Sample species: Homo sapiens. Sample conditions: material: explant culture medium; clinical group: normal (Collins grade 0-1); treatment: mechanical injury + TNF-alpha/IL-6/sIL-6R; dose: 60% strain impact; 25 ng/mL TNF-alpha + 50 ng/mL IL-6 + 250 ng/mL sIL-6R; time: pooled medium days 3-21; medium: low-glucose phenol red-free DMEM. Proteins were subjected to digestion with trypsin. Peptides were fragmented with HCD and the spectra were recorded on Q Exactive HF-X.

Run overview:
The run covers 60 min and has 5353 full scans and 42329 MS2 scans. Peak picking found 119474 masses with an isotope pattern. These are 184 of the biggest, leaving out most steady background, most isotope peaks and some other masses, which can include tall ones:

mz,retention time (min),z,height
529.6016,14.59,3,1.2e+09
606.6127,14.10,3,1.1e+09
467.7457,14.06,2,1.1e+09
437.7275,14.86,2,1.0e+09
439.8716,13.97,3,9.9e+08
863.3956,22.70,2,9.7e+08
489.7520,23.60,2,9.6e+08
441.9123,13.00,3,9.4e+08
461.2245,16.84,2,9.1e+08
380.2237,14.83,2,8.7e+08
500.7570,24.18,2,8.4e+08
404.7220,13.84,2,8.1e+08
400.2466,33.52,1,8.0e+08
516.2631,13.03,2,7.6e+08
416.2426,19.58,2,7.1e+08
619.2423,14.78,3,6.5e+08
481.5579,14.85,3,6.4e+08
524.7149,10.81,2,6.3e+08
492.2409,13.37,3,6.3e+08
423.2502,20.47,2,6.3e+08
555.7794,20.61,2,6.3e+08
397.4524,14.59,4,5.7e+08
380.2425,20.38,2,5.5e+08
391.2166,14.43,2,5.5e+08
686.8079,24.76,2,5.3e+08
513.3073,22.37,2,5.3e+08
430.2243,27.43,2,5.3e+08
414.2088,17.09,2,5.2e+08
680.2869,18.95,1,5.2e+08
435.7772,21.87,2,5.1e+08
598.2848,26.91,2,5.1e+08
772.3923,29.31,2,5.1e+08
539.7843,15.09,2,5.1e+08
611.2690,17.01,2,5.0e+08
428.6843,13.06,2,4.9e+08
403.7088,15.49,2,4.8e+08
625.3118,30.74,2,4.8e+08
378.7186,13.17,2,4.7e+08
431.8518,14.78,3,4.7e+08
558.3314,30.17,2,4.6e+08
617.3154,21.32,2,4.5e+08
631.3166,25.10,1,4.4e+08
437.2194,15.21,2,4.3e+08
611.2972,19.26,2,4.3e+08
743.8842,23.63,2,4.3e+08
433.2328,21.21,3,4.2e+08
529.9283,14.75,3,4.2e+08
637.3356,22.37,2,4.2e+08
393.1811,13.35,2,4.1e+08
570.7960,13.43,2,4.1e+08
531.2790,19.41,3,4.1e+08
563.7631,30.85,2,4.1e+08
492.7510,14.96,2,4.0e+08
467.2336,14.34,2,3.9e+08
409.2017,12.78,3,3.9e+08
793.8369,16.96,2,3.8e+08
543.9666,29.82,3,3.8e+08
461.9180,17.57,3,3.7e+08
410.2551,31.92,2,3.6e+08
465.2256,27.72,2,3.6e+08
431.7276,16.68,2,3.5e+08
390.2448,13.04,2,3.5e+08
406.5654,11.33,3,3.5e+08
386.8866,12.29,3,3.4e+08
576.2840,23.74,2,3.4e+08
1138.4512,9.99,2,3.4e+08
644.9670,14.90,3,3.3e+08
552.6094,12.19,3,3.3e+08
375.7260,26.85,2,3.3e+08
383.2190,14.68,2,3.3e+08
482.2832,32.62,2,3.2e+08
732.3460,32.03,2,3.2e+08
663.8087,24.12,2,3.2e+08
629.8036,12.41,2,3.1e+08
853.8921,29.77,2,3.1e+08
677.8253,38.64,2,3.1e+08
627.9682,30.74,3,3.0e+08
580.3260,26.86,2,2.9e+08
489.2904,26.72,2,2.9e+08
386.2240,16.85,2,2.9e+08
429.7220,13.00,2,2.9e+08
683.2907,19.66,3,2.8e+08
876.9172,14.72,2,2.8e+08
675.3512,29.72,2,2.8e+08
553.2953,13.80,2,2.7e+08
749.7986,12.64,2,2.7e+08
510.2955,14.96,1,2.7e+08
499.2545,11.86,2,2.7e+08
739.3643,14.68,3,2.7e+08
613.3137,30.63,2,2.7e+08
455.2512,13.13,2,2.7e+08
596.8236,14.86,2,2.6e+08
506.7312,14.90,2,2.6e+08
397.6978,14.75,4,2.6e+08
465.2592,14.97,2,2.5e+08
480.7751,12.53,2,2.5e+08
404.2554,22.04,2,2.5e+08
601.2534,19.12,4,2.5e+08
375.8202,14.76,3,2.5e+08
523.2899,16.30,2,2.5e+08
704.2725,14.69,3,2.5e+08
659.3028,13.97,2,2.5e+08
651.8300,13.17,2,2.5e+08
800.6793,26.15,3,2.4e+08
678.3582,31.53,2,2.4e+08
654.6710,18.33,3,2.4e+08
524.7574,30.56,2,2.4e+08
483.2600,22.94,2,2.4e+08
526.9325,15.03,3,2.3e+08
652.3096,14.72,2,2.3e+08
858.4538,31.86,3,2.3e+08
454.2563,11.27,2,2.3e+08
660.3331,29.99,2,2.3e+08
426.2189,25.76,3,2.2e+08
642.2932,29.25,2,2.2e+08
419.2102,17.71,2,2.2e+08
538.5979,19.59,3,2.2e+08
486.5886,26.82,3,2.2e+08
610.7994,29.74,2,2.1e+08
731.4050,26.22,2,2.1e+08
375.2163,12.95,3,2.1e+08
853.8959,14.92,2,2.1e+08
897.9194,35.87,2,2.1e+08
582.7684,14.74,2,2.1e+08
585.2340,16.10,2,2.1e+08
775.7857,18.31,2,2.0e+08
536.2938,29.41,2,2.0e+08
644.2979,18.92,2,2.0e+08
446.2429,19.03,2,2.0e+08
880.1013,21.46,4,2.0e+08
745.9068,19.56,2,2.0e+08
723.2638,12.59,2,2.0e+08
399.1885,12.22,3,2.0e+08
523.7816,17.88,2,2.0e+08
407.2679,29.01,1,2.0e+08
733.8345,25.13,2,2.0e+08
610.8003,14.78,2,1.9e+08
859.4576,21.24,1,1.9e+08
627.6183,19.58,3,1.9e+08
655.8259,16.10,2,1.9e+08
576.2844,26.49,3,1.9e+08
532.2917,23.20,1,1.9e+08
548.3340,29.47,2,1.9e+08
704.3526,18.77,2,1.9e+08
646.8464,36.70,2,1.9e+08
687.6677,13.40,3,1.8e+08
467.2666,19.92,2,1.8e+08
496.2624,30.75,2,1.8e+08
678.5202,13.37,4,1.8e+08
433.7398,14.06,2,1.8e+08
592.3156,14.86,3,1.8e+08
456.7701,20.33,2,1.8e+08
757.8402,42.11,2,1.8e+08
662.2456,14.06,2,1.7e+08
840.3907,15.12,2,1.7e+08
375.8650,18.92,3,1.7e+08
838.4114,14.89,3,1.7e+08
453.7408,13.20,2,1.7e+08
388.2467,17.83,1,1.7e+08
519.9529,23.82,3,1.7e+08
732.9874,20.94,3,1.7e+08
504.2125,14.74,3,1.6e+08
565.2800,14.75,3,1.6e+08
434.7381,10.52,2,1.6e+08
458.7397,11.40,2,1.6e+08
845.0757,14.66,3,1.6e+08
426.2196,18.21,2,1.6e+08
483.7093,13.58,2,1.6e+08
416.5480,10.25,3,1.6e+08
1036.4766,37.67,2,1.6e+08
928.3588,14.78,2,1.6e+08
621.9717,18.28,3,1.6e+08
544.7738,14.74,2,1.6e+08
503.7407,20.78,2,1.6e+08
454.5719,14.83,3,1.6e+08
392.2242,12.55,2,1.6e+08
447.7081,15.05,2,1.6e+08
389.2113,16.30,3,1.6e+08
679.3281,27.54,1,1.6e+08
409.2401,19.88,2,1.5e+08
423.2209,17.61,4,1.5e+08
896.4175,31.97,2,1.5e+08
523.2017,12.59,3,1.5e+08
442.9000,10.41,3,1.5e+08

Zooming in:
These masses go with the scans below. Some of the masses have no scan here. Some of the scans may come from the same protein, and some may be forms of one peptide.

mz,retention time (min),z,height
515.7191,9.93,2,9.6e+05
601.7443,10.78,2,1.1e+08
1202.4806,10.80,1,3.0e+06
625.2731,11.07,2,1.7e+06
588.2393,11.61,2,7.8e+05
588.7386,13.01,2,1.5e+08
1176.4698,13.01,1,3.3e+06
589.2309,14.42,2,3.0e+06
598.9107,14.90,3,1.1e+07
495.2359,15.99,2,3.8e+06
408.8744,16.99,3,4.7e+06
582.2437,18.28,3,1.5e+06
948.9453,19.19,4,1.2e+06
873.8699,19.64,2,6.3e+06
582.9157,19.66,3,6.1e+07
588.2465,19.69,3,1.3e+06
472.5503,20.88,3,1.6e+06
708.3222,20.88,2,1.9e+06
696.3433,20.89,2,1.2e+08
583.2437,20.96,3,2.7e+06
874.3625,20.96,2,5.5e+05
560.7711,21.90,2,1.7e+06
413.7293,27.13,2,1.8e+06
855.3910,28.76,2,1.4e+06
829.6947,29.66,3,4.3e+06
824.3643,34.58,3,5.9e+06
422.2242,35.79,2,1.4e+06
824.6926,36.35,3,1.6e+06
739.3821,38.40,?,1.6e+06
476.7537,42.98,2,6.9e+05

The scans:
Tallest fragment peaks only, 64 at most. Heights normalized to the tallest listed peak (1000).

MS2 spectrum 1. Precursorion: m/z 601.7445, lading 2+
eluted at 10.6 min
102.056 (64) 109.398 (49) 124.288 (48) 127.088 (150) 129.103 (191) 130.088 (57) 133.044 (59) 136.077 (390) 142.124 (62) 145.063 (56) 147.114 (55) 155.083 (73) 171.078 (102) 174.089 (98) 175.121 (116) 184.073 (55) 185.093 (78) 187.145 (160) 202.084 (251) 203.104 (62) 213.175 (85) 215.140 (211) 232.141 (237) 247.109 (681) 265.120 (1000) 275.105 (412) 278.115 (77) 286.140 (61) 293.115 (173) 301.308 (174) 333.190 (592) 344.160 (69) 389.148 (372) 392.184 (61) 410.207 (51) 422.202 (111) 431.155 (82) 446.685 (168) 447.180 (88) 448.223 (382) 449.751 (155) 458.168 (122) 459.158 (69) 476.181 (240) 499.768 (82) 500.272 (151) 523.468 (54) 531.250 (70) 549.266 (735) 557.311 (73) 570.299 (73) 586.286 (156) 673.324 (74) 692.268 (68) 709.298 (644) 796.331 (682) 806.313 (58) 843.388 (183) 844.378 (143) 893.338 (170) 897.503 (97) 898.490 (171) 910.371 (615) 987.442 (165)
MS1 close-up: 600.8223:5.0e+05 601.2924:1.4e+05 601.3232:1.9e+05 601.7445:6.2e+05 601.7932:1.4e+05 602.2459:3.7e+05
Peptide candidates:
1. EYNSC(cam)TDTGR (99%)
Source protein: 72 kDa type IV collagenase (MMP2, P08253)
Annotated peaks: a2 at 265.120 | y5 at 549.266 | y7 at 796.331 | y6 at 709.298 | y8 at 910.371 | y3 at 333.190 | b2-H2O at 275.105 | immonium Y at 136.077 | y4 at 448.223 | b3-H2O at 389.148 | internal-NS at 202.084 | b4-H2O at 476.181 | y2 at 232.141 | b2 at 293.115 | y8-NH3 at 893.338 | y8-H2O++ at 446.685 | y1 at 175.121 | internal-NS-CO at 174.089 | y8-NH3++ at 447.180 | internal-YN at 278.115 | y5-H2O at 531.250 | y6-NH3 at 692.268 | a1 at 102.056 | immonium C(cam) at 133.044 | internal-NS-H2O at 184.073

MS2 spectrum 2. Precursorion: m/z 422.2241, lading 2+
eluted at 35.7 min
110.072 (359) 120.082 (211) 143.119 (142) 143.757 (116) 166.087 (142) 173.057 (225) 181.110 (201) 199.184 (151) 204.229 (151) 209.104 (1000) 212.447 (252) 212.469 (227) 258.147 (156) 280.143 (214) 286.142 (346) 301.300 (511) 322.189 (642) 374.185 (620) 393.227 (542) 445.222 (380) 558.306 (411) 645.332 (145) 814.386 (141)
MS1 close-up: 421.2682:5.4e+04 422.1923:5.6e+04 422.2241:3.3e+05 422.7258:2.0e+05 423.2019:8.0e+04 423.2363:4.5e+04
Peptide candidates:
1. DGLLAHAF (99%)
Source protein: 72 kDa type IV collagenase (MMP2, P08253) (or a close relative)
Annotated peaks: internal-LAH at 322.189 | y3 at 374.185 | internal-LAHA at 393.227 | y5 at 558.306 | y4 at 445.222 | immonium H at 110.072 | b3 at 286.142 | b2 at 173.057 | internal-AHA at 280.143 | immonium F at 120.082 | a3 at 258.147 | y1 at 166.087

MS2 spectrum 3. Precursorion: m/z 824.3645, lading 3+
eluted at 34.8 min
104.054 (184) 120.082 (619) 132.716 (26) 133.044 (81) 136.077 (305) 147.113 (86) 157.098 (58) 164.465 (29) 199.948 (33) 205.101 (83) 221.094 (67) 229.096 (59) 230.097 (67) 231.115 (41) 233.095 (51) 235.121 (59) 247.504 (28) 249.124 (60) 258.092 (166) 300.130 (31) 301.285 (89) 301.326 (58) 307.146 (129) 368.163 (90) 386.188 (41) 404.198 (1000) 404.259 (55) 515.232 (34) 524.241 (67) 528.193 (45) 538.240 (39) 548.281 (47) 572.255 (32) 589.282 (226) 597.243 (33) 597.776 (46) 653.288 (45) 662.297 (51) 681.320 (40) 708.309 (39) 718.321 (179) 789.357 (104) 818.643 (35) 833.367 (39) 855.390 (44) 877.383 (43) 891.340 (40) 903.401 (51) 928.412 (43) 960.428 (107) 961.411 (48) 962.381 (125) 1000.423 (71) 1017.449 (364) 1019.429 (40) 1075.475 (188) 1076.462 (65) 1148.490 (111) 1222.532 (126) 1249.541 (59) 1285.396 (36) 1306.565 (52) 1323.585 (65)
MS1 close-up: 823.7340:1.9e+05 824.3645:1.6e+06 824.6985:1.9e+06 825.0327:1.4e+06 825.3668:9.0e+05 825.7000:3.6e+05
Peptide candidates:
1. YGFC(cam)PHEALFTMGGNAEGQPC(cam)K (99%)
Source protein: 72 kDa type IV collagenase (MMP2, P08253)
Annotated peaks: y3 at 404.198 | immonium F at 120.082 | y10 at 1017.449 | immonium Y at 136.077 | y5 at 589.282 | b9 at 1075.475 | immonium M at 104.054 | y6 at 718.321 | internal-C(cam)P at 258.092 | y2 at 307.146 | b10 at 1222.532 | b8 at 962.381 | y11 at 1148.490 | y9 at 960.428 | y7 at 789.357 | b3 at 368.163 | y1 at 147.113 | internal-TM-CO at 205.101 | immonium C(cam) at 133.044 | y10-NH3 at 1000.423 | b2 at 221.094 | internal-C(cam)P-CO at 230.097 | b11 at 1323.585 | internal-FT at 249.124 | internal-GGN at 229.096 | internal-PH at 235.121 | y12 at 1249.541 | internal-TM at 233.095 | b11++ at 662.297 | y8 at 903.401 | b18-H2O++ at 961.411 | b11-H2O++ at 653.288 | b4 at 528.193 | y16++ at 855.390 | b16++ at 877.383 | y3-H2O at 386.188 | internal-FT-H2O at 231.115 | b7 at 891.340 | b9++ at 538.240 | y4-NH3 at 515.232 | y5-NH3 at 572.255 | internal-GGNA at 300.130

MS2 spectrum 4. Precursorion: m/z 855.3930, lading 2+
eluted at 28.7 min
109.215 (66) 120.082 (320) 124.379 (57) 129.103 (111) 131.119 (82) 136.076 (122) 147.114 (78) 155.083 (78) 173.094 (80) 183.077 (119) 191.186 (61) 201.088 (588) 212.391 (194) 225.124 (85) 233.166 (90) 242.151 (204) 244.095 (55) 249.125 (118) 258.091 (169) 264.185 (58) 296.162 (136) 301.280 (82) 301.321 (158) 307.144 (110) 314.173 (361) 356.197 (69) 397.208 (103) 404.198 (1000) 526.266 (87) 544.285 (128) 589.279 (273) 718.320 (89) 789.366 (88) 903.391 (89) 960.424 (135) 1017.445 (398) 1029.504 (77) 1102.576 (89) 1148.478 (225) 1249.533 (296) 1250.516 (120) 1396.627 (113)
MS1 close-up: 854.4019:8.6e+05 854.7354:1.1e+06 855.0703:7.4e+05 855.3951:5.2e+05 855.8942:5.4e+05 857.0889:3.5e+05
Against scan 3, the neutral mass is about 761.30 Da lighter. The peaks in common include scan 3's y5, y6, y7, y8, y9, y10, y11 and y12. Moved by the same mass: scan 3's b9 to 314.173 (b3 here).
Peptide candidates:
1. EALFTMGGNAEGQPC(cam)K (99%)
Source protein: 72 kDa type IV collagenase (MMP2, P08253)
Annotated peaks: y3 at 404.198 | b2 at 201.088 | y10 at 1017.445 | b3 at 314.173 | immonium F at 120.082 | y12 at 1249.533 | y5 at 589.279 | y11 at 1148.478 | internal-PC(cam) at 258.091 | b3-H2O at 296.162 | y9 at 960.424 | b5-H2O at 544.285 | b2-H2O at 183.077 | internal-FT at 249.125 | y1-H2O at 129.103 | y2 at 307.144 | y8 at 903.391 | y6 at 718.320 | y7 at 789.366 | a2 at 173.094 | y1 at 147.114

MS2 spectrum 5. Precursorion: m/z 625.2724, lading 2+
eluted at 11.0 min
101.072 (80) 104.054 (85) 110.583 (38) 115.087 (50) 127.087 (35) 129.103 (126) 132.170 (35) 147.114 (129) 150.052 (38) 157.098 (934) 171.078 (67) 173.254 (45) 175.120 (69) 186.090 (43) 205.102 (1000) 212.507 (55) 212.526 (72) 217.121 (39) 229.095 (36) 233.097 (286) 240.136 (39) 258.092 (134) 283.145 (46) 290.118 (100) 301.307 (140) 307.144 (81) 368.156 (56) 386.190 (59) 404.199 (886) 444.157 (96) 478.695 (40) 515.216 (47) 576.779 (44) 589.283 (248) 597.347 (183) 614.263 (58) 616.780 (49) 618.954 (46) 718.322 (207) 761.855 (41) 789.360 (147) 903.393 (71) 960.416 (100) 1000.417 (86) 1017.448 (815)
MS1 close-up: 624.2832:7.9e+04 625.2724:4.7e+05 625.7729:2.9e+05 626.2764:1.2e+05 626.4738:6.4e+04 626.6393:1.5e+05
Relative to scan 4, the neutral mass is about 460.24 Da lighter. Shared peaks include scan 4's y2, y3, y5, y6, y7, y8, y9 and y10.
Peptide candidates:
1. TMGGNAEGQPC(cam)K (99%)
Source protein: 72 kDa type IV collagenase (MMP2, P08253)
Annotated peaks: a2 at 205.102 | y3 at 404.199 | y10 at 1017.448 | b2 at 233.097 | y5 at 589.283 | y6 at 718.322 | y7 at 789.360 | internal-PC(cam) at 258.092 | y1 at 147.114 | y1-H2O at 129.103 | b3 at 290.118 | y9 at 960.416 | b5-NH3 at 444.157 | y10-NH3 at 1000.417 | immonium M at 104.054 | y2 at 307.144 | immonium Q at 101.072 | y8 at 903.393 | y3-H2O at 386.190 | internal-NA at 186.090 | internal-GGN at 229.095

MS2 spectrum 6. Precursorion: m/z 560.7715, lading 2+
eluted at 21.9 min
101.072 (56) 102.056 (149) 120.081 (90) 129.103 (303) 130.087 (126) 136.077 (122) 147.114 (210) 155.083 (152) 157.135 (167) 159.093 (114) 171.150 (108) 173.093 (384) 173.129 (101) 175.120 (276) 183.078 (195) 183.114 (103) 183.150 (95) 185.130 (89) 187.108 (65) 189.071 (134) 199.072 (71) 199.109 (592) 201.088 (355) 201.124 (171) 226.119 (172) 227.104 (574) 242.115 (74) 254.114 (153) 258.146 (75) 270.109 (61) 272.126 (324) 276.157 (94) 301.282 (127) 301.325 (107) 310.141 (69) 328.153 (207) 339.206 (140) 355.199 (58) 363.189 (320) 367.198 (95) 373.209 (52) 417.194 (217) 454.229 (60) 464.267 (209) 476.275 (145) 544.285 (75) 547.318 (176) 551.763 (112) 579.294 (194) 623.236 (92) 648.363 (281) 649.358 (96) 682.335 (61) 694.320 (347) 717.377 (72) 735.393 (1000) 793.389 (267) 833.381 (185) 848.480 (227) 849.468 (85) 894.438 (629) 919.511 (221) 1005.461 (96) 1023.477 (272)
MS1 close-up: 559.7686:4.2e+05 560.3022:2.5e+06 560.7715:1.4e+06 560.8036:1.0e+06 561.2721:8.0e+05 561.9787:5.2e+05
Peptide candidates:
1. PETVDDAFAR (99%)
Source protein: 72 kDa type IV collagenase (MMP2, P08253)
Annotated peaks: y8 at 894.438 | a2 at 199.109 | b2 at 227.104 | y6 at 694.320 | y1 at 175.120 | y9 at 1023.477 | y7 at 793.389 | y4 at 464.267 | b3 at 328.153 | y5 at 579.294 | immonium E at 102.056 | prec-H2O++ at 551.763 | immonium F at 120.081 | b3-H2O at 310.141

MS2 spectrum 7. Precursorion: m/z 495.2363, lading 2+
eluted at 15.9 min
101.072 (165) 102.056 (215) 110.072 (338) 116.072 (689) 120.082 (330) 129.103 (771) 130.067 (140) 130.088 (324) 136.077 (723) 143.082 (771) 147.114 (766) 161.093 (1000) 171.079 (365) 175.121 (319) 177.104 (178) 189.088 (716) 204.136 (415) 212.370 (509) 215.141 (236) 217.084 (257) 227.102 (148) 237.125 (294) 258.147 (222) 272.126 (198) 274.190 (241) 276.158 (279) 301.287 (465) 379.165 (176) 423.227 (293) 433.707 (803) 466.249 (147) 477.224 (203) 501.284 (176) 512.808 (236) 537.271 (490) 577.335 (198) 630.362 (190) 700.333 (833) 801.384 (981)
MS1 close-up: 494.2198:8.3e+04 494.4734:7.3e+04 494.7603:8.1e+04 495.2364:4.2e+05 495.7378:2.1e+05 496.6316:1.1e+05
Peptide candidates:
1. STTYNFEK (99%)
Source protein: 72 kDa type IV collagenase (MMP2, P08253)
Annotated peaks: a2 at 161.093 | y6 at 801.384 | y5 at 700.333 | y1-H2O at 129.103 | y1 at 147.114 | immonium Y at 136.077 | b2 at 189.088 | y4 at 537.271 | b2-H2O at 171.079 | immonium F at 120.082 | y1-NH3 at 130.088 | y3 at 423.227 | y2 at 276.158 | y2-H2O at 258.147 | immonium E at 102.056 | b3-H2O at 272.126 | internal-TYN at 379.165

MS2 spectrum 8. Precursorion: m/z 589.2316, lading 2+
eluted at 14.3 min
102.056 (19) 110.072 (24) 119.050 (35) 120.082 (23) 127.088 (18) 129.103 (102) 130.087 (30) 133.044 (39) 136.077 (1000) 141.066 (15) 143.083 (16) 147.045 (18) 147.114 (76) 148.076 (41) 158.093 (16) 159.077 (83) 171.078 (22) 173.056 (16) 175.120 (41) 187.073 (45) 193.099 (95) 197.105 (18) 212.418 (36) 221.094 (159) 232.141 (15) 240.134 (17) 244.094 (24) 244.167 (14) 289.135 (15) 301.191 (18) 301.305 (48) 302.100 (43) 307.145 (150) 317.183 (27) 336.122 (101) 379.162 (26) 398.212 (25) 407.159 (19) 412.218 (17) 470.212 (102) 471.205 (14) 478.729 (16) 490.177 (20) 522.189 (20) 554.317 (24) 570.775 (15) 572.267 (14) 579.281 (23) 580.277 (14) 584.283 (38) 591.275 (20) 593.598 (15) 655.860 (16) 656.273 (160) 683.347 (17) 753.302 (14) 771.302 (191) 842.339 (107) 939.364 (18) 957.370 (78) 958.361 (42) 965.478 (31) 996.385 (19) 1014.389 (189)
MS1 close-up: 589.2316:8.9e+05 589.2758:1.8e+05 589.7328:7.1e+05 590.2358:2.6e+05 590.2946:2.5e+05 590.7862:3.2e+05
Peptide candidates:
1. YGN(deam)ADGEYC(cam)K (99%)
Source protein: 72 kDa type IV collagenase (MMP2, P08253)
Annotated peaks: immonium Y at 136.077 | y6 at 771.302 | y9 at 1014.389 | y5 at 656.273 | b2 at 221.094 | y2 at 307.145 | y7 at 842.339 | y1-H2O at 129.103 | y3 at 470.212 | b3 at 336.122 | a2 at 193.099 | internal-N(deam)A-CO at 159.077 | y8 at 957.370 | y1 at 147.114 | internal-N(deam)A at 187.073 | internal-N(deam)AD at 302.100 | immonium C(cam) at 133.044 | y1-NH3 at 130.087 | a4 at 379.162 | internal-GN(deam)A at 244.094 | b5 at 522.189 | y9-H2O at 996.385 | b4 at 407.159 | immonium E at 102.056 | y8-H2O at 939.364 | internal-GN(deam) at 173.056 | y2-H2O at 289.135

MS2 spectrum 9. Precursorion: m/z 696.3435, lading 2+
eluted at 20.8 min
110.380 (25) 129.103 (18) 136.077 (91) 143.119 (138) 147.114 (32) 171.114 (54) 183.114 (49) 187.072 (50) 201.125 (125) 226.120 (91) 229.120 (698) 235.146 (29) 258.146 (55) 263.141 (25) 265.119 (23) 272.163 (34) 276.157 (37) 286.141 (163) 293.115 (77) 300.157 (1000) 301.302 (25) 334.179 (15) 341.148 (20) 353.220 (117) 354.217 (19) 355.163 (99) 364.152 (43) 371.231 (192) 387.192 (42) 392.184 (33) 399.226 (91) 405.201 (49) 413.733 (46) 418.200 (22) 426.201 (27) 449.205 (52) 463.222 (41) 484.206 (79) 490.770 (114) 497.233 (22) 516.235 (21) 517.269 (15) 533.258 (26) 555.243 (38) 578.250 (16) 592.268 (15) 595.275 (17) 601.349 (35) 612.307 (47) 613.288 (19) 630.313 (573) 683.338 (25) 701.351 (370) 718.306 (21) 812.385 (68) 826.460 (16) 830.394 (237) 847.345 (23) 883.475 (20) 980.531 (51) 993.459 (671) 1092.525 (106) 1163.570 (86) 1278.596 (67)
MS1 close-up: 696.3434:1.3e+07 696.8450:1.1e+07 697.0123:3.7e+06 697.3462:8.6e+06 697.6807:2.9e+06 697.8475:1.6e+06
Peptide candidates:
1. IDAVYEAPQEEK (99%)
Source protein: 72 kDa type IV collagenase (MMP2, P08253)
Annotated peaks: b3 at 300.157 | b2 at 229.120 | y8 at 993.459 | y5 at 630.313 | y6 at 701.351 | y7 at 830.394 | a4 at 371.231 | internal-DAV at 286.141 | internal-AV-CO at 143.119 | a2 at 201.125 | y9 at 1092.525 | internal-PQE at 355.163 | b4 at 399.226 | immonium Y at 136.077 | internal-PQ at 226.120 | y10 at 1163.570 | internal-PQEE at 484.206 | internal-YE at 293.115 | y7-H2O at 812.385 | y11 at 1278.596 | y2-H2O at 258.146 | internal-AV at 171.114 | internal-DAVY at 449.205 | internal-DA at 187.072 | y3 at 405.201 | y5-H2O at 612.307 | internal-YEA at 364.152 | y3-H2O at 387.192 | internal-AVYE at 463.222 | y2 at 276.157 | a3 at 272.163 | internal-VYE at 392.184 | y1 at 147.114 | internal-VY-CO at 235.146 | internal-EAPQ at 426.201 | y4 at 533.258 | internal-VY at 263.141 | y6-H2O at 683.338 | internal-YE-CO at 265.119 | y8++ at 497.233 | y4-NH3 at 516.235 | y5-NH3 at 613.288 | y1-H2O at 129.103 | internal-AVY at 334.179

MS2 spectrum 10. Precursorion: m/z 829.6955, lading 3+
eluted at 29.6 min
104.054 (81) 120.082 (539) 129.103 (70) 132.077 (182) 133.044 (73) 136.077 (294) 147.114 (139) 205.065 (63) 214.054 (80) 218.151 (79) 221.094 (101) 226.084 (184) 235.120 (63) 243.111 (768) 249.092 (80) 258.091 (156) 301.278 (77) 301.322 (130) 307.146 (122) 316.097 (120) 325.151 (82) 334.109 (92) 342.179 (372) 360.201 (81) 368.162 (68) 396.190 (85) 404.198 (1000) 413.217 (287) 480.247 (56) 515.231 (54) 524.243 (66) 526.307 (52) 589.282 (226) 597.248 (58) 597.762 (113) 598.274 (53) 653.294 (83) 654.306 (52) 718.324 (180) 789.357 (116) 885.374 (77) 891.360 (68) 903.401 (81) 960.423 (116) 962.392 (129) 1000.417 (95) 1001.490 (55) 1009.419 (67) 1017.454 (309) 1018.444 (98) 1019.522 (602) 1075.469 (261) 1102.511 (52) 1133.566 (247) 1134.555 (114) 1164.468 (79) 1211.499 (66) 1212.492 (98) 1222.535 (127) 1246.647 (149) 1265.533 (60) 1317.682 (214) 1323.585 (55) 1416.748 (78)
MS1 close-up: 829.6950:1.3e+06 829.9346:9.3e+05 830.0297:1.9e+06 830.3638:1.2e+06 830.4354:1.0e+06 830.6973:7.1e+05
Compared with scan 3, this peptide measures about 15.99 Da heavier. The peaks in common include that scan's y2, y3, y5, y6, y7, y8, y9 and y10. Shifted by that mass, divided by the ion's charge: scan 3's b16++ to 885.374, y11 to 1164.468, y12 to 1265.533.
Peptide candidates:
1. YGFC(cam)PHEALFTM(ox)GGNAEGQPC(cam)K (99%)
Source protein: 72 kDa type IV collagenase (MMP2, P08253)
Annotated peaks: y3 at 404.198 | immonium F at 120.082 | y10 at 1017.454 | immonium Y at 136.077 | b9 at 1075.469 | y5 at 589.282 | y6 at 718.324 | internal-C(cam)P at 258.091 | y1 at 147.114 | b8 at 962.392 | b10 at 1222.535 | y2 at 307.146 | y9 at 960.423 | y7 at 789.357 | b2 at 221.094 | y10-NH3 at 1000.417 | b11-H2O++ at 653.294 | immonium M at 104.054 | y8 at 903.401 | internal-TM(ox) at 249.092 | y11 at 1164.468 | b16++ at 885.374 | immonium C(cam) at 133.044 | y1-H2O at 129.103 | b3 at 368.162 | b7 at 891.360 | internal-M(ox)G at 205.065 | internal-PH at 235.120 | y12 at 1265.533 | b11 at 1323.585 | y4-NH3 at 515.231
Probable co-eluting peptide: NQVALNPQNTVFDAK (2+, m/z 829.93): y2 at 218.151 | b2 at 243.111 | b3 at 342.179 | b4 at 413.217 | y4 at 480.247 | y9 at 1019.522 | y10 at 1133.566 | y11 at 1246.647 | y12 at 1317.682 | y13 at 1416.748

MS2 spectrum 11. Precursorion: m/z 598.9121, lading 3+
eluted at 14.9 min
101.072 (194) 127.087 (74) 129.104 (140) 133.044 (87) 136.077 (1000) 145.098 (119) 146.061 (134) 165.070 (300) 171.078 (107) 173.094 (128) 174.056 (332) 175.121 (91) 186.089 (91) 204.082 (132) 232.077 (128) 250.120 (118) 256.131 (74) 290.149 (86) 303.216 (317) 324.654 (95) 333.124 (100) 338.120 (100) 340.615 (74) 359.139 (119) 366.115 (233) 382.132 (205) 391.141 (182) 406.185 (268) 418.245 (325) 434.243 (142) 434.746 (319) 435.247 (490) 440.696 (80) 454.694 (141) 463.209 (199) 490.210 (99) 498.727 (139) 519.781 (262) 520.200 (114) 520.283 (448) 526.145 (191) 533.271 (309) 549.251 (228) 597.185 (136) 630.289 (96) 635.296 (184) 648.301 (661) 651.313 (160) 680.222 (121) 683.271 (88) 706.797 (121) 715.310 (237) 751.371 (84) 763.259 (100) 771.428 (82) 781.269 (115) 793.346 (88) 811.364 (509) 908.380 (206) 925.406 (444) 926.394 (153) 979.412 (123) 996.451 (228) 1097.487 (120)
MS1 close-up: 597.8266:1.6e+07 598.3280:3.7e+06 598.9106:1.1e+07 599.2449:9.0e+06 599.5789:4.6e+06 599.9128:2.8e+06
Peptide candidates:
1. M(ox)W(diox)C(cam)ATTANYDDDRK (90%)
Source protein: 72 kDa type IV collagenase (MMP2, P08253)
Annotated peaks: immonium Y at 136.077 | y5 at 648.301 | y6 at 811.364 | y7 at 925.406 | y3 at 418.245 | y2 at 303.216 | y4 at 533.271 | y6++ at 406.185 | y12++ at 715.310 | b2 at 366.115 | y8 at 996.451 | y9++ at 549.251 | y7-NH3 at 908.380 | y7++ at 463.209 | b3 at 526.145 | y11++ at 635.296 | y7-NH3++ at 454.694 | y1-H2O at 129.104 | y8++ at 498.727 | b4 at 597.185 | internal-C(cam)A-CO at 204.082 | internal-AT at 173.094 | internal-C(cam)A at 232.077 | y8-NH3 at 979.412 | y12-NH3++ at 706.797 | b5-H2O at 680.222 | y9 at 1097.487 | internal-AT-CO at 145.098 | b6-H2O at 781.269 | a2 at 338.120 | internal-C(cam)AT at 333.124 | y8-NH3++ at 490.210 | y5-H2O at 630.289 | y5++ at 324.654 | internal-AN at 186.089 | immonium C(cam) at 133.044

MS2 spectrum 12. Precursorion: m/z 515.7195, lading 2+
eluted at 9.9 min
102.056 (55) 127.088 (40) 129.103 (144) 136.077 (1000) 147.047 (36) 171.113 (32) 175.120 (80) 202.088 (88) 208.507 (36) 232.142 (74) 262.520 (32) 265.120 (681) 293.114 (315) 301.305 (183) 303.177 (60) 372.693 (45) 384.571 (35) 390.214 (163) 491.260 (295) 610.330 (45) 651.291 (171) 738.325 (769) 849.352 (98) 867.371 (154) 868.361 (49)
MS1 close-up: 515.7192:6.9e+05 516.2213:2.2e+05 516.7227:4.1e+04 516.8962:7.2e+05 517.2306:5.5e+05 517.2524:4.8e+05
Peptide candidates:
1. YESC(cam)TSAGR (99%)
Source protein: 72 kDa type IV collagenase (MMP2, P08253)
Annotated peaks: immonium Y at 136.077 | y7 at 738.325 | a2 at 265.120 | b2 at 293.114 | y5 at 491.260 | y6 at 651.291 | y4 at 390.214 | y8 at 867.371 | y8-H2O at 849.352 | y1 at 175.120 | y2 at 232.142 | y3 at 303.177 | immonium E at 102.056

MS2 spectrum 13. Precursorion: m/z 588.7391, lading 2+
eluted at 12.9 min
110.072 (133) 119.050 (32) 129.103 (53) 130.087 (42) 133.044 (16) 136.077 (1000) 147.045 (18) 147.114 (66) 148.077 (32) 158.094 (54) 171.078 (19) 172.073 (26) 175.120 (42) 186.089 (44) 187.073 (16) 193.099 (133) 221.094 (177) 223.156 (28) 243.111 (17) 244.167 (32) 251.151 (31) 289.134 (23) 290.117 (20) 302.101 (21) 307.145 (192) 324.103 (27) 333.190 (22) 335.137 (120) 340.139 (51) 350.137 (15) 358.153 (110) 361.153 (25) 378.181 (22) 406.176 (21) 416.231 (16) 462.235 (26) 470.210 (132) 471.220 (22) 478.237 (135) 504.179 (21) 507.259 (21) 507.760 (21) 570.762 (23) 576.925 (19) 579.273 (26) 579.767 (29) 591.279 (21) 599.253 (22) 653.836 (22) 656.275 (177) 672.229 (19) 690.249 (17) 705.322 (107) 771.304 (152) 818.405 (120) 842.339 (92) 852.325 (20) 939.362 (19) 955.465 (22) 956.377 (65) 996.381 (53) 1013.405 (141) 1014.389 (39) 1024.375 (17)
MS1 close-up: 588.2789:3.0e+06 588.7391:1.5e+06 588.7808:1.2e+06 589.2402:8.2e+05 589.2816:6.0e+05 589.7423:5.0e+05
Against scan 8, the neutral mass is about 0.98 Da lighter. The peaks in common include that scan's b2, y1, y2, y3, y5, y6 and y7. Shifted by that mass: that scan's b3 to 335.137, b4 to 406.176, y8 to 956.377, y9 to 1013.405.
Peptide candidates:
1. YGNADGEYC(cam)K (99%)
Source protein: 72 kDa type IV collagenase (MMP2, P08253)
Annotated peaks: immonium Y at 136.077 | y2 at 307.145 | y5 at 656.275 | b2 at 221.094 | y6 at 771.304 | y9 at 1013.405 | a2 at 193.099 | y3 at 470.210 | b3 at 335.137 | y7 at 842.339 | y1 at 147.114 | y8 at 956.377 | internal-NA-CO at 158.094 | y1-H2O at 129.103 | y9-NH3 at 996.381 | internal-NA at 186.089 | y1-NH3 at 130.087 | internal-YC(cam) at 324.103 | internal-GN at 172.073 | y2-H2O at 289.134 | y4 at 599.253 | a4 at 378.181 | b5-NH3 at 504.179 | internal-DGE at 302.101 | b4 at 406.176 | b8-H2O at 852.325 | y2-NH3 at 290.117 | y8-NH3 at 939.362 | internal-GNA at 243.111 | internal-AD at 187.073 | immonium C(cam) at 133.044 | internal-GEY at 350.137
Probable co-eluting peptide: GYHLNEEGTR (2+, m/z 588.28): y1 at 175.120 | y3 at 333.190 | b3 at 358.153 | y4 at 462.235 | y5 at 591.279 | y6 at 705.322 | y7 at 818.405 | y8 at 955.465

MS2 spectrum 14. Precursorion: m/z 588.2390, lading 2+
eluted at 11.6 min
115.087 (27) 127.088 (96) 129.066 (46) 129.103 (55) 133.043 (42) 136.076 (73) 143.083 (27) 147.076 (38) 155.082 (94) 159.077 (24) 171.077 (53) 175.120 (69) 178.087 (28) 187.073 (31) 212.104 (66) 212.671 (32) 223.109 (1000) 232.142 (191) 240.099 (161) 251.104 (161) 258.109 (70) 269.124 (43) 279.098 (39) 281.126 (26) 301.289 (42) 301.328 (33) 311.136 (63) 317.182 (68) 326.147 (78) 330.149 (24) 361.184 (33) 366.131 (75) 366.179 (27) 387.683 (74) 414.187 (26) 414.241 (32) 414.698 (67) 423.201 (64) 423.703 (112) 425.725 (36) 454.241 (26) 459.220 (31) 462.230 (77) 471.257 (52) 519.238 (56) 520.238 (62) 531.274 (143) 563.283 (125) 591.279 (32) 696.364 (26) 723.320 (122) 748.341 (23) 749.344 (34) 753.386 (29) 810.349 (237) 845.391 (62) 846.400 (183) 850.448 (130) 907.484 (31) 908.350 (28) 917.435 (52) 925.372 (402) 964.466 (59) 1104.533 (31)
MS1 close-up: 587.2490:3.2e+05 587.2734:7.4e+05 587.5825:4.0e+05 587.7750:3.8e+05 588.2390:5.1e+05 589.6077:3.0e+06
Peptide candidates:
1. SYDSC(cam)TTEGR (99%)
Source protein: 72 kDa type IV collagenase (MMP2, P08253)
Annotated peaks: a2 at 223.109 | y8 at 925.372 | y7 at 810.349 | y2 at 232.142 | b2 at 251.104 | y5 at 563.283 | y6 at 723.320 | y4 at 462.230 | b3 at 366.131 | immonium Y at 136.076 | y1 at 175.120 | immonium C(cam) at 133.043 | internal-YD at 279.098 | y3 at 361.184 | internal-EG at 187.073 | y8-NH3 at 908.350 | internal-EG-CO at 159.077

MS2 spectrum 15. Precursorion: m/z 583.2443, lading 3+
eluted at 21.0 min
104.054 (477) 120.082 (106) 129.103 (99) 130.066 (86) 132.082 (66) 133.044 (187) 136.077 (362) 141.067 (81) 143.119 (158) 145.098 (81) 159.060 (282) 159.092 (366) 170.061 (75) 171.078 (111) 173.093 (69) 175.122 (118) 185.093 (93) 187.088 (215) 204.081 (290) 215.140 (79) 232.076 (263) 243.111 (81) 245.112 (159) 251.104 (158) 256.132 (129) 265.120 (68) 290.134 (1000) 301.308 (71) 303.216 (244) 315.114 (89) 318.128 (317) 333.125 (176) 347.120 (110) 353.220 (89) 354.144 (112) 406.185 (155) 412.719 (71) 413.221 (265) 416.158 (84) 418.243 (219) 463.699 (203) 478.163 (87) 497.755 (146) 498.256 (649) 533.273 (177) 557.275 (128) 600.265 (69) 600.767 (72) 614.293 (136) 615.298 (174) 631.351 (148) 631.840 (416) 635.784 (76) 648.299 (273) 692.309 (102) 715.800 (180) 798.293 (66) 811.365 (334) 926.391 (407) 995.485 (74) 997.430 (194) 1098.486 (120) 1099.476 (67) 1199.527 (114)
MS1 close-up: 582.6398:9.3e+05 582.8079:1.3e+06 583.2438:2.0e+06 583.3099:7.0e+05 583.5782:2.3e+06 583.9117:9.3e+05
Against scan 11, this peptide measures about 47.00 Da lighter. The peaks in common include that scan's y2, y3, y4, y5, y6 and y6++.
Peptide candidates:
1. MWC(cam)ATTAN(deam)YDDDRK (99%)
Source protein: 72 kDa type IV collagenase (MMP2, P08253)
Annotated peaks: a2 at 290.134 | immonium M at 104.054 | y7 at 926.391 | immonium W at 159.092 | immonium Y at 136.077 | y6 at 811.365 | b2 at 318.128 | internal-C(cam)A-CO at 204.081 | y5 at 648.299 | internal-C(cam)A at 232.076 | y2 at 303.216 | y3 at 418.243 | y7++ at 463.699 | y8 at 997.430 | immonium C(cam) at 133.044 | y12++ at 715.800 | y4 at 533.273 | internal-C(cam)AT at 333.125 | y6++ at 406.185 | y9 at 1098.486 | y10 at 1199.527 | internal-WC(cam) at 347.120 | y1-H2O at 129.103 | internal-C(cam)AT-H2O at 315.114 | b3 at 478.163 | internal-AT-CO at 145.098 | y11++ at 635.784 | y10++ isotope at 600.767 | internal-AT at 173.093 | y10++ at 600.265

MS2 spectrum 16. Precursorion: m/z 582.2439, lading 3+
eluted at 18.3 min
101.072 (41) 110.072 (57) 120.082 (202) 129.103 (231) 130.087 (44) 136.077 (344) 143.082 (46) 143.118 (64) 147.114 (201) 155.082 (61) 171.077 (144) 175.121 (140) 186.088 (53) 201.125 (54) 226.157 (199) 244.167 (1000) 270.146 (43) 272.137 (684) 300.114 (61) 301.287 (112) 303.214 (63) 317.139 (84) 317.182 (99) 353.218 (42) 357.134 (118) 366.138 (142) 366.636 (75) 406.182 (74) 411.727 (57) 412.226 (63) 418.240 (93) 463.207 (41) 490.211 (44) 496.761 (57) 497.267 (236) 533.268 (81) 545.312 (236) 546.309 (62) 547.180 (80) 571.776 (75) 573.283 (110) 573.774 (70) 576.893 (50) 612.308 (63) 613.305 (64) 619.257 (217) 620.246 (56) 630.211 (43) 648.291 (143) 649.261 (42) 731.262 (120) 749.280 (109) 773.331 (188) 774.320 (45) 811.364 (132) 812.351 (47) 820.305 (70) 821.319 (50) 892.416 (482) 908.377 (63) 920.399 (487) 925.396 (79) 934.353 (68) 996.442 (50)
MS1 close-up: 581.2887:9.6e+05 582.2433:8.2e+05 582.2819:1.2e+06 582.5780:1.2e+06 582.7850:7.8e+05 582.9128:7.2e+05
Peptide candidates:
1. M(ox)WC(cam)AT(-h2o)TANYDDDRK (45%)
2. M(ox)WC(cam)ATT(-h2o)ANYDDDRK (25%)
3. MW(ox)C(cam)AT(-h2o)TANYDDDRK (15%)
Source protein: 72 kDa type IV collagenase (MMP2, P08253)
Annotated peaks, taking the likeliest candidate: immonium Y at 136.077 | y1-H2O at 129.103 | y1 at 147.114 | y5 at 648.291 | y6 at 811.364 | b6-H2O at 731.262 | b6 at 749.280 | y3 at 418.240 | y4 at 533.268 | b4-H2O at 547.180 | y7 at 925.396 | y6++ at 406.182 | b7 at 820.305 | b8 at 934.353 | y2 at 303.214 | y7-NH3 at 908.377 | y8 at 996.442 | y1-NH3 at 130.087 | y8-NH3++ at 490.211 | b5-H2O at 630.211 | y7++ at 463.207

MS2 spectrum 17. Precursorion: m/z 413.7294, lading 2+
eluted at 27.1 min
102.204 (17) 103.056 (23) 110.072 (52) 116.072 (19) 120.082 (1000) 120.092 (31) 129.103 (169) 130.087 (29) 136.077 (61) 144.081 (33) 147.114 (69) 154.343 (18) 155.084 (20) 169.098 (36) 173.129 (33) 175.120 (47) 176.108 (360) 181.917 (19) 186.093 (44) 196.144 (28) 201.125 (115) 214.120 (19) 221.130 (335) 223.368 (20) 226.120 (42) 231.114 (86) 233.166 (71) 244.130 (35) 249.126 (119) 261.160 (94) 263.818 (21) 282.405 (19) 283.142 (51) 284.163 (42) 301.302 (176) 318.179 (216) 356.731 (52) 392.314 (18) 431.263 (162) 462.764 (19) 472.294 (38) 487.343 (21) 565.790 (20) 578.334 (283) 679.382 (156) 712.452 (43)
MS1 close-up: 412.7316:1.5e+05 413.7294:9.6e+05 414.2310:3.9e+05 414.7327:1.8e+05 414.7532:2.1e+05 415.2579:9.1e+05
Peptide candidates:
1. FTFLGNK (99%)
Source protein: 72 kDa type IV collagenase (MMP2, P08253)
Annotated peaks: immonium F at 120.082 | a2 at 221.130 | y5 at 578.334 | y3 at 318.179 | y1-H2O at 129.103 | y4 at 431.263 | y6 at 679.382 | b2 at 249.126 | y2 at 261.160 | b2-H2O at 231.114 | y1 at 147.114 | y2-NH3 at 244.130 | y1-NH3 at 130.087

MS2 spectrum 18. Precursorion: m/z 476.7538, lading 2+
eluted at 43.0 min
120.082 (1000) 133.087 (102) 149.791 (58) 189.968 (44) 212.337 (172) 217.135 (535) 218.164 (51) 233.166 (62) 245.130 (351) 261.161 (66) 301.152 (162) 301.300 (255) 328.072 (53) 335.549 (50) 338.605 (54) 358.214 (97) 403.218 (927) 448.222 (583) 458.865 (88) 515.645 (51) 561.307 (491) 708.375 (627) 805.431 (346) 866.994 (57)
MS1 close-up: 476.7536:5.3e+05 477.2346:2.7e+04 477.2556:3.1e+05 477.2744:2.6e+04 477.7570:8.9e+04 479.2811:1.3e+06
Peptide candidates:
1. FPFLFN(-nh3)GK (70%)
Source protein: 72 kDa type IV collagenase (MMP2, P08253) (or a close relative), if the peptide is right
Annotated peaks: immonium F at 120.082 | y7++ at 403.218 | y6 at 708.375 | y4 at 448.222 | a2 at 217.135 | y5 at 561.307 | b2 at 245.130 | y7 at 805.431 | y3 at 301.152 | internal-PFL at 358.214 | internal-FL at 261.161 | internal-FL-CO at 233.166

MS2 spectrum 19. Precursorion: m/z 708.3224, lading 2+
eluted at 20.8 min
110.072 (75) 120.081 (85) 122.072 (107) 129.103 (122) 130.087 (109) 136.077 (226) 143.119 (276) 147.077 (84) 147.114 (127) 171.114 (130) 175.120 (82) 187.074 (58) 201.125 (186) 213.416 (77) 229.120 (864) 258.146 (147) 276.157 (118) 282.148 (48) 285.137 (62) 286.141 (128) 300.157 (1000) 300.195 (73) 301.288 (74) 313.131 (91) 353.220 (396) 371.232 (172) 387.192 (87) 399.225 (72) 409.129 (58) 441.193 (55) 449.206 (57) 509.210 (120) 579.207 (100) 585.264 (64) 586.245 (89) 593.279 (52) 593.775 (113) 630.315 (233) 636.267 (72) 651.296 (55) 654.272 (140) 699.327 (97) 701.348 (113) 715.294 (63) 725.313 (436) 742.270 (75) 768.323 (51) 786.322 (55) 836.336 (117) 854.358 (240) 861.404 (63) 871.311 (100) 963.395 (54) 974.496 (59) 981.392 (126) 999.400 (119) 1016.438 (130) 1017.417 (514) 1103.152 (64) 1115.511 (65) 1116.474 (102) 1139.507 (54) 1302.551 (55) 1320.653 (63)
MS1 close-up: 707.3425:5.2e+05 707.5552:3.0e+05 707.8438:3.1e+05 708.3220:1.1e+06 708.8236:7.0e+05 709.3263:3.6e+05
Compared with scan 9, the neutral mass is about 23.96 Da heavier. The peaks in common include scan 9's b2, b3, b4, y1, y2, y5 and y6. Shifted by that mass, divided by the ion's charge: that scan's y7 to 854.358, y8 to 1017.417, y8++ to 509.210, y9 to 1116.474, y11 to 1302.551.
Peptide candidates:
1. IDAVYEAPQEEK + an aluminium ion in place of three protons (+23.958 Da) (site open) (90%)
Source protein: 72 kDa type IV collagenase (MMP2, P08253)
Annotated peaks: b3 at 300.157 | b2 at 229.120 | y8 at 1017.417 | internal-AV-CO at 143.119 | y7 at 854.358 | y5 at 630.315 | immonium Y at 136.077 | a2 at 201.125 | a4 at 371.232 | y2-H2O at 258.146 | internal-AV at 171.114 | internal-DAV at 286.141 | y1 at 147.114 | y1-H2O at 129.103 | y8++ at 509.210 | y8-H2O at 999.400 | y2 at 276.157 | y7-H2O at 836.336 | y6 at 701.348 | y1-NH3 at 130.087 | y9 at 1116.474 | y3-H2O at 387.192 | b4 at 399.225 | y10-H2O++ at 585.264 | b6 at 715.294 | internal-DA at 187.074 | internal-DAVY at 449.206 | y11 at 1302.551 | b7 at 786.322 | b7-H2O at 768.323 | b3-H2O at 282.148

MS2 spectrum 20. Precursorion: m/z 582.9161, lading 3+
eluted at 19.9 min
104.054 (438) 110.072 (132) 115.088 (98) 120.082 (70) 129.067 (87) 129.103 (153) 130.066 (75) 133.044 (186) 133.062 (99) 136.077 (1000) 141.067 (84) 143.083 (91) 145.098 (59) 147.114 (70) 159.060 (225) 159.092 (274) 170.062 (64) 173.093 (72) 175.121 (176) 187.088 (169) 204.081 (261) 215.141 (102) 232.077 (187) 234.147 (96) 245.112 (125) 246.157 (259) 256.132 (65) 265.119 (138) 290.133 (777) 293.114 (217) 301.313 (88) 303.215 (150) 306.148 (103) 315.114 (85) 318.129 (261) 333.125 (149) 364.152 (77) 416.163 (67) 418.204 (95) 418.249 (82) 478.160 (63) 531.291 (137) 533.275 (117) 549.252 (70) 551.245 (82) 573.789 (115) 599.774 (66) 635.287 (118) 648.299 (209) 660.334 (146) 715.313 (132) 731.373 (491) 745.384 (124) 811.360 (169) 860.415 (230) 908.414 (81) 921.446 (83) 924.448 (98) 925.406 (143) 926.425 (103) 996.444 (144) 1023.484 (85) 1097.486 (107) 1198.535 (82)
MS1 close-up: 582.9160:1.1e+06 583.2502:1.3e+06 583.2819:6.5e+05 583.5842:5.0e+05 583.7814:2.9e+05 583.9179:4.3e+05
Compared with scan 15, this peptide measures about 0.98 Da lighter. Shared peaks include that scan's b2, b3, y2, y3, y4, y5 and y6. Moved by the same mass, divided by the ion's charge: that scan's y7 to 925.406, y8 to 996.444, y9 to 1097.486, y10 to 1198.535, y10++ to 599.774.
Peptide candidates:
1. MWC(cam)ATTANYDDDRK (99%)
Source protein: 72 kDa type IV collagenase (MMP2, P08253)
Annotated peaks: immonium Y at 136.077 | a2 at 290.133 | immonium M at 104.054 | immonium W at 159.092 | b2 at 318.129 | internal-C(cam)A-CO at 204.081 | y5 at 648.299 | internal-C(cam)A at 232.077 | immonium C(cam) at 133.044 | y6 at 811.360 | y1-H2O at 129.103 | y2 at 303.215 | internal-C(cam)AT at 333.125 | y8 at 996.444 | y7 at 925.406 | y12++ at 715.313 | y11++ at 635.287 | y4 at 533.275 | y9 at 1097.486 | internal-C(cam)AT-H2O at 315.114 | y10 at 1198.535 | y3 at 418.249 | internal-AT at 173.093 | y1 at 147.114 | y9++ at 549.252 | y10++ at 599.774 | b3 at 478.160 | internal-AT-CO at 145.098
Probable co-eluting peptide: AAYEAELGDAR (2+, m/z 583.28): b2 at 143.083 | y1 at 175.121 | y2 at 246.157 | b3 at 306.148 | y4 at 418.204 | y5 at 531.291 | y6 at 660.334 | y7 at 731.373 | y8 at 860.415 | y9 at 1023.484

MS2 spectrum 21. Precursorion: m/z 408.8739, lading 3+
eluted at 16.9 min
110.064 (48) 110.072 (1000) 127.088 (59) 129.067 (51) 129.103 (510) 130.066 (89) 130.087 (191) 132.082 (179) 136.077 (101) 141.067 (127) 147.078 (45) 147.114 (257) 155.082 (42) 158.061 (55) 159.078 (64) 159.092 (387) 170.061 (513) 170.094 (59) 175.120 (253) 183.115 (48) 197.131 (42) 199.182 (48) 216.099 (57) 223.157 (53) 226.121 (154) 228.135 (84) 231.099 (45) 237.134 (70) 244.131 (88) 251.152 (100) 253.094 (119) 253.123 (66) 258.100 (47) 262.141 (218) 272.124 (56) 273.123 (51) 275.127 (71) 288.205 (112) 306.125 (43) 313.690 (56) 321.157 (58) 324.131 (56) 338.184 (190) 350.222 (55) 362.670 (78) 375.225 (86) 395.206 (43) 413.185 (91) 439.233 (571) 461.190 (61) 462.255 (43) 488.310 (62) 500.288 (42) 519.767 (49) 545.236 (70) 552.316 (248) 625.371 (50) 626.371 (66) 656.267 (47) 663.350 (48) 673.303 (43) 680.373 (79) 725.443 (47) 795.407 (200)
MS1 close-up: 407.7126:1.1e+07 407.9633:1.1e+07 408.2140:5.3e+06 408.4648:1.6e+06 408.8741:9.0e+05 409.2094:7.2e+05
Peptide candidates:
1. WDKN(deam)QITYR (98%)
Source protein: 72 kDa type IV collagenase (MMP2, P08253)
Annotated peaks: y3 at 439.233 | immonium W at 159.092 | y1 at 175.120 | y4 at 552.316 | y6 at 795.407 | y2 at 338.184 | immonium Y at 136.077 | b3-NH3 at 413.185 | y5 at 680.373 | b4 at 545.236 | y2-NH3 at 321.157 | b4++ at 273.123 | y8++ at 519.767 | y5-NH3 at 663.350 | b5-NH3 at 656.267 | b5 at 673.303 | y7++ at 462.255

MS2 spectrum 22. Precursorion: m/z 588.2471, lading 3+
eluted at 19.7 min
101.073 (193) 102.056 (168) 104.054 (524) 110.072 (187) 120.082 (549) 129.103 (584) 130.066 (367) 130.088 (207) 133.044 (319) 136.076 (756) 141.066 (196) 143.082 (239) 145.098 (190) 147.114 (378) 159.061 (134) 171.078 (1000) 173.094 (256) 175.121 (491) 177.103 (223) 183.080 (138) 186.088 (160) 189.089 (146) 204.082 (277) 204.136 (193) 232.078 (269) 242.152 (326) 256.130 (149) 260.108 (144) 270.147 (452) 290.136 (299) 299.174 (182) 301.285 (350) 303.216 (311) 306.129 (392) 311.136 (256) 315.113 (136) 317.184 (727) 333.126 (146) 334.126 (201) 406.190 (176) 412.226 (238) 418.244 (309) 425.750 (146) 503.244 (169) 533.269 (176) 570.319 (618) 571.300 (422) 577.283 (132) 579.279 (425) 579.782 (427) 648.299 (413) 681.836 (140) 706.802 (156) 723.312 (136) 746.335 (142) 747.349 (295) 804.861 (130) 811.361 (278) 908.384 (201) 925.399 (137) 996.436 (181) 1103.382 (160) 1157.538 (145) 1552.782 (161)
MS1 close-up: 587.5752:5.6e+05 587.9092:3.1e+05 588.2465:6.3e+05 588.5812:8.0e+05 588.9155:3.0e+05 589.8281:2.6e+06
Relative to scan 20, this peptide measures about 15.99 Da heavier. Recurring here: that scan's y1, y2, y3, y4, y5, y6, y7 and y8. Shifted by that mass: that scan's b2 to 334.126.
Peptide candidates:
1. M(ox)WC(cam)ATTANYDDDRK (98%)
Source protein: 72 kDa type IV collagenase (MMP2, P08253)
Annotated peaks: immonium Y at 136.076 | y1-H2O at 129.103 | immonium M at 104.054 | y5 at 648.299 | a2 at 306.129 | y1 at 147.114 | immonium C(cam) at 133.044 | y2 at 303.216 | y3 at 418.244 | y6 at 811.361 | y1-NH3 at 130.088 | b2 at 334.126 | y7-NH3 at 908.384 | y8 at 996.436 | y4 at 533.269 | y6++ at 406.190 | y12-NH3++ at 706.802 | internal-C(cam)AT at 333.126 | y7 at 925.399 | internal-C(cam)AT-H2O at 315.113

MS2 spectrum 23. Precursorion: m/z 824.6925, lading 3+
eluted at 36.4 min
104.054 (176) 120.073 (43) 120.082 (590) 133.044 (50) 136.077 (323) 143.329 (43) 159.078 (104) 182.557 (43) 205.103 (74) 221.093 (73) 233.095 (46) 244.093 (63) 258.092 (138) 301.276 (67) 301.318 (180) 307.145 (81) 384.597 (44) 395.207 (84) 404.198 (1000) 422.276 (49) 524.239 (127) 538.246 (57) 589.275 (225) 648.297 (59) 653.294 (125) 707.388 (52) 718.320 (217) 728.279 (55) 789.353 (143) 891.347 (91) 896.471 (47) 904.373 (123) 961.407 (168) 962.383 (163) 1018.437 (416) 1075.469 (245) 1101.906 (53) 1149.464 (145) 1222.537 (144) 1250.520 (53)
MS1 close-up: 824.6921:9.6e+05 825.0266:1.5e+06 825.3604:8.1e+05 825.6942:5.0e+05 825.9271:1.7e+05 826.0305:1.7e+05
Relative to scan 3, the neutral mass is about 0.98 Da heavier. The peaks in common include that scan's b9, b9++, b10, y2, y3, y5, y6 and y7. Moved by the same mass: that scan's y8 to 904.373, y9 to 961.407, y10 to 1018.437, y11 to 1149.464, y12 to 1250.520.
Peptide candidates:
1. YGFC(cam)PHEALFTMGGN(deam)AEGQPC(cam)K (98%)
Source protein: 72 kDa type IV collagenase (MMP2, P08253)
Annotated peaks: y3 at 404.198 | immonium F at 120.082 | y10 at 1018.437 | immonium Y at 136.077 | b9 at 1075.469 | y5 at 589.275 | y6 at 718.320 | immonium M at 104.054 | y9 at 961.407 | b8 at 962.383 | y11 at 1149.464 | b10 at 1222.537 | y7 at 789.353 | internal-C(cam)P at 258.092 | b11-H2O++ at 653.294 | y8 at 904.373 | b7 at 891.347 | y2 at 307.145 | b2 at 221.093 | internal-GN(deam)A at 244.093 | b9++ at 538.246 | y12 at 1250.520 | immonium C(cam) at 133.044 | internal-TM at 233.095

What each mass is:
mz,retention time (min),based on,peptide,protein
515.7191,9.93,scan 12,YESC(cam)TSAGR,MMP2
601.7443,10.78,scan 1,EYNSC(cam)TDTGR,MMP2
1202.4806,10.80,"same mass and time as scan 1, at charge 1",EYNSC(cam)TDTGR,MMP2
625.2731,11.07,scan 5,TMGGNAEGQPC(cam)K,MMP2
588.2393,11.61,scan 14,SYDSC(cam)TTEGR,MMP2
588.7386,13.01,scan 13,YGNADGEYC(cam)K,MMP2
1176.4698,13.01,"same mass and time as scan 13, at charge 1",YGNADGEYC(cam)K,MMP2
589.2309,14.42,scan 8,YGN(deam)ADGEYC(cam)K,MMP2
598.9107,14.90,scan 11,M(ox)W(diox)C(cam)ATTANYDDDRK,MMP2
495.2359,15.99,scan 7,STTYNFEK,MMP2
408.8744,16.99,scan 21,WDKN(deam)QITYR,MMP2
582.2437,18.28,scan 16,M(ox)WC(cam)AT(-h2o)TANYDDDRK (site uncertain),MMP2
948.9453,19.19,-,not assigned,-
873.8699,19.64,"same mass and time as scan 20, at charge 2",MWC(cam)ATTANYDDDRK,MMP2
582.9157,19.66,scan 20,MWC(cam)ATTANYDDDRK,MMP2
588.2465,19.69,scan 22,M(ox)WC(cam)ATTANYDDDRK,MMP2
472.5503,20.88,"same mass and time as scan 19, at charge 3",IDAVYEAPQEEK with an aluminium ion in place of three protons (+23.958 Da); the site is not settled,MMP2
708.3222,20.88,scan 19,"IDAVYEAPQEEK and an aluminium ion in place of three protons (+23.958 Da), position not fixed by the fragments",MMP2
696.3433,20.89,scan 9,IDAVYEAPQEEK,MMP2
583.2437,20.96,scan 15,MWC(cam)ATTAN(deam)YDDDRK,MMP2
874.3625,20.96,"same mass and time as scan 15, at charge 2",MWC(cam)ATTAN(deam)YDDDRK,MMP2
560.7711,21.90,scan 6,PETVDDAFAR,MMP2
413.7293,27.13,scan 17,FTFLGNK,MMP2
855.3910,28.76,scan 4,EALFTMGGNAEGQPC(cam)K,MMP2
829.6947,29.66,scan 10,YGFC(cam)PHEALFTM(ox)GGNAEGQPC(cam)K,MMP2
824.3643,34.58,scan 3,YGFC(cam)PHEALFTMGGNAEGQPC(cam)K,MMP2
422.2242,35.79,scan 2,DGLLAHAF,MMP2 (or a close relative)
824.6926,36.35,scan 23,YGFC(cam)PHEALFTMGGN(deam)AEGQPC(cam)K,MMP2
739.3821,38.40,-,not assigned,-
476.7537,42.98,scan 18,FPFLFN(-nh3)GK (uncertain),"MMP2 (or a close relative), if the peptide is right"

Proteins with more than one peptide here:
- Scans 1, 2, 3, 4, 5, 6, 7, 8, 9, 10, 11, 12, 13, 14, 15, 16, 17, 19, 20, 21, 22 and 23: 14 peptides of 72 kDa type IV collagenase (MMP2, P08253). These scans cover residues 119-127, 137-146, 188-195, 225-234, 243-252, 260-267, 271-292, 301-310, 353-368, 373-386 and 520-531 of its 660 residues. 1 of the peptides could also come from a close relative. Scan 18 may belong here too.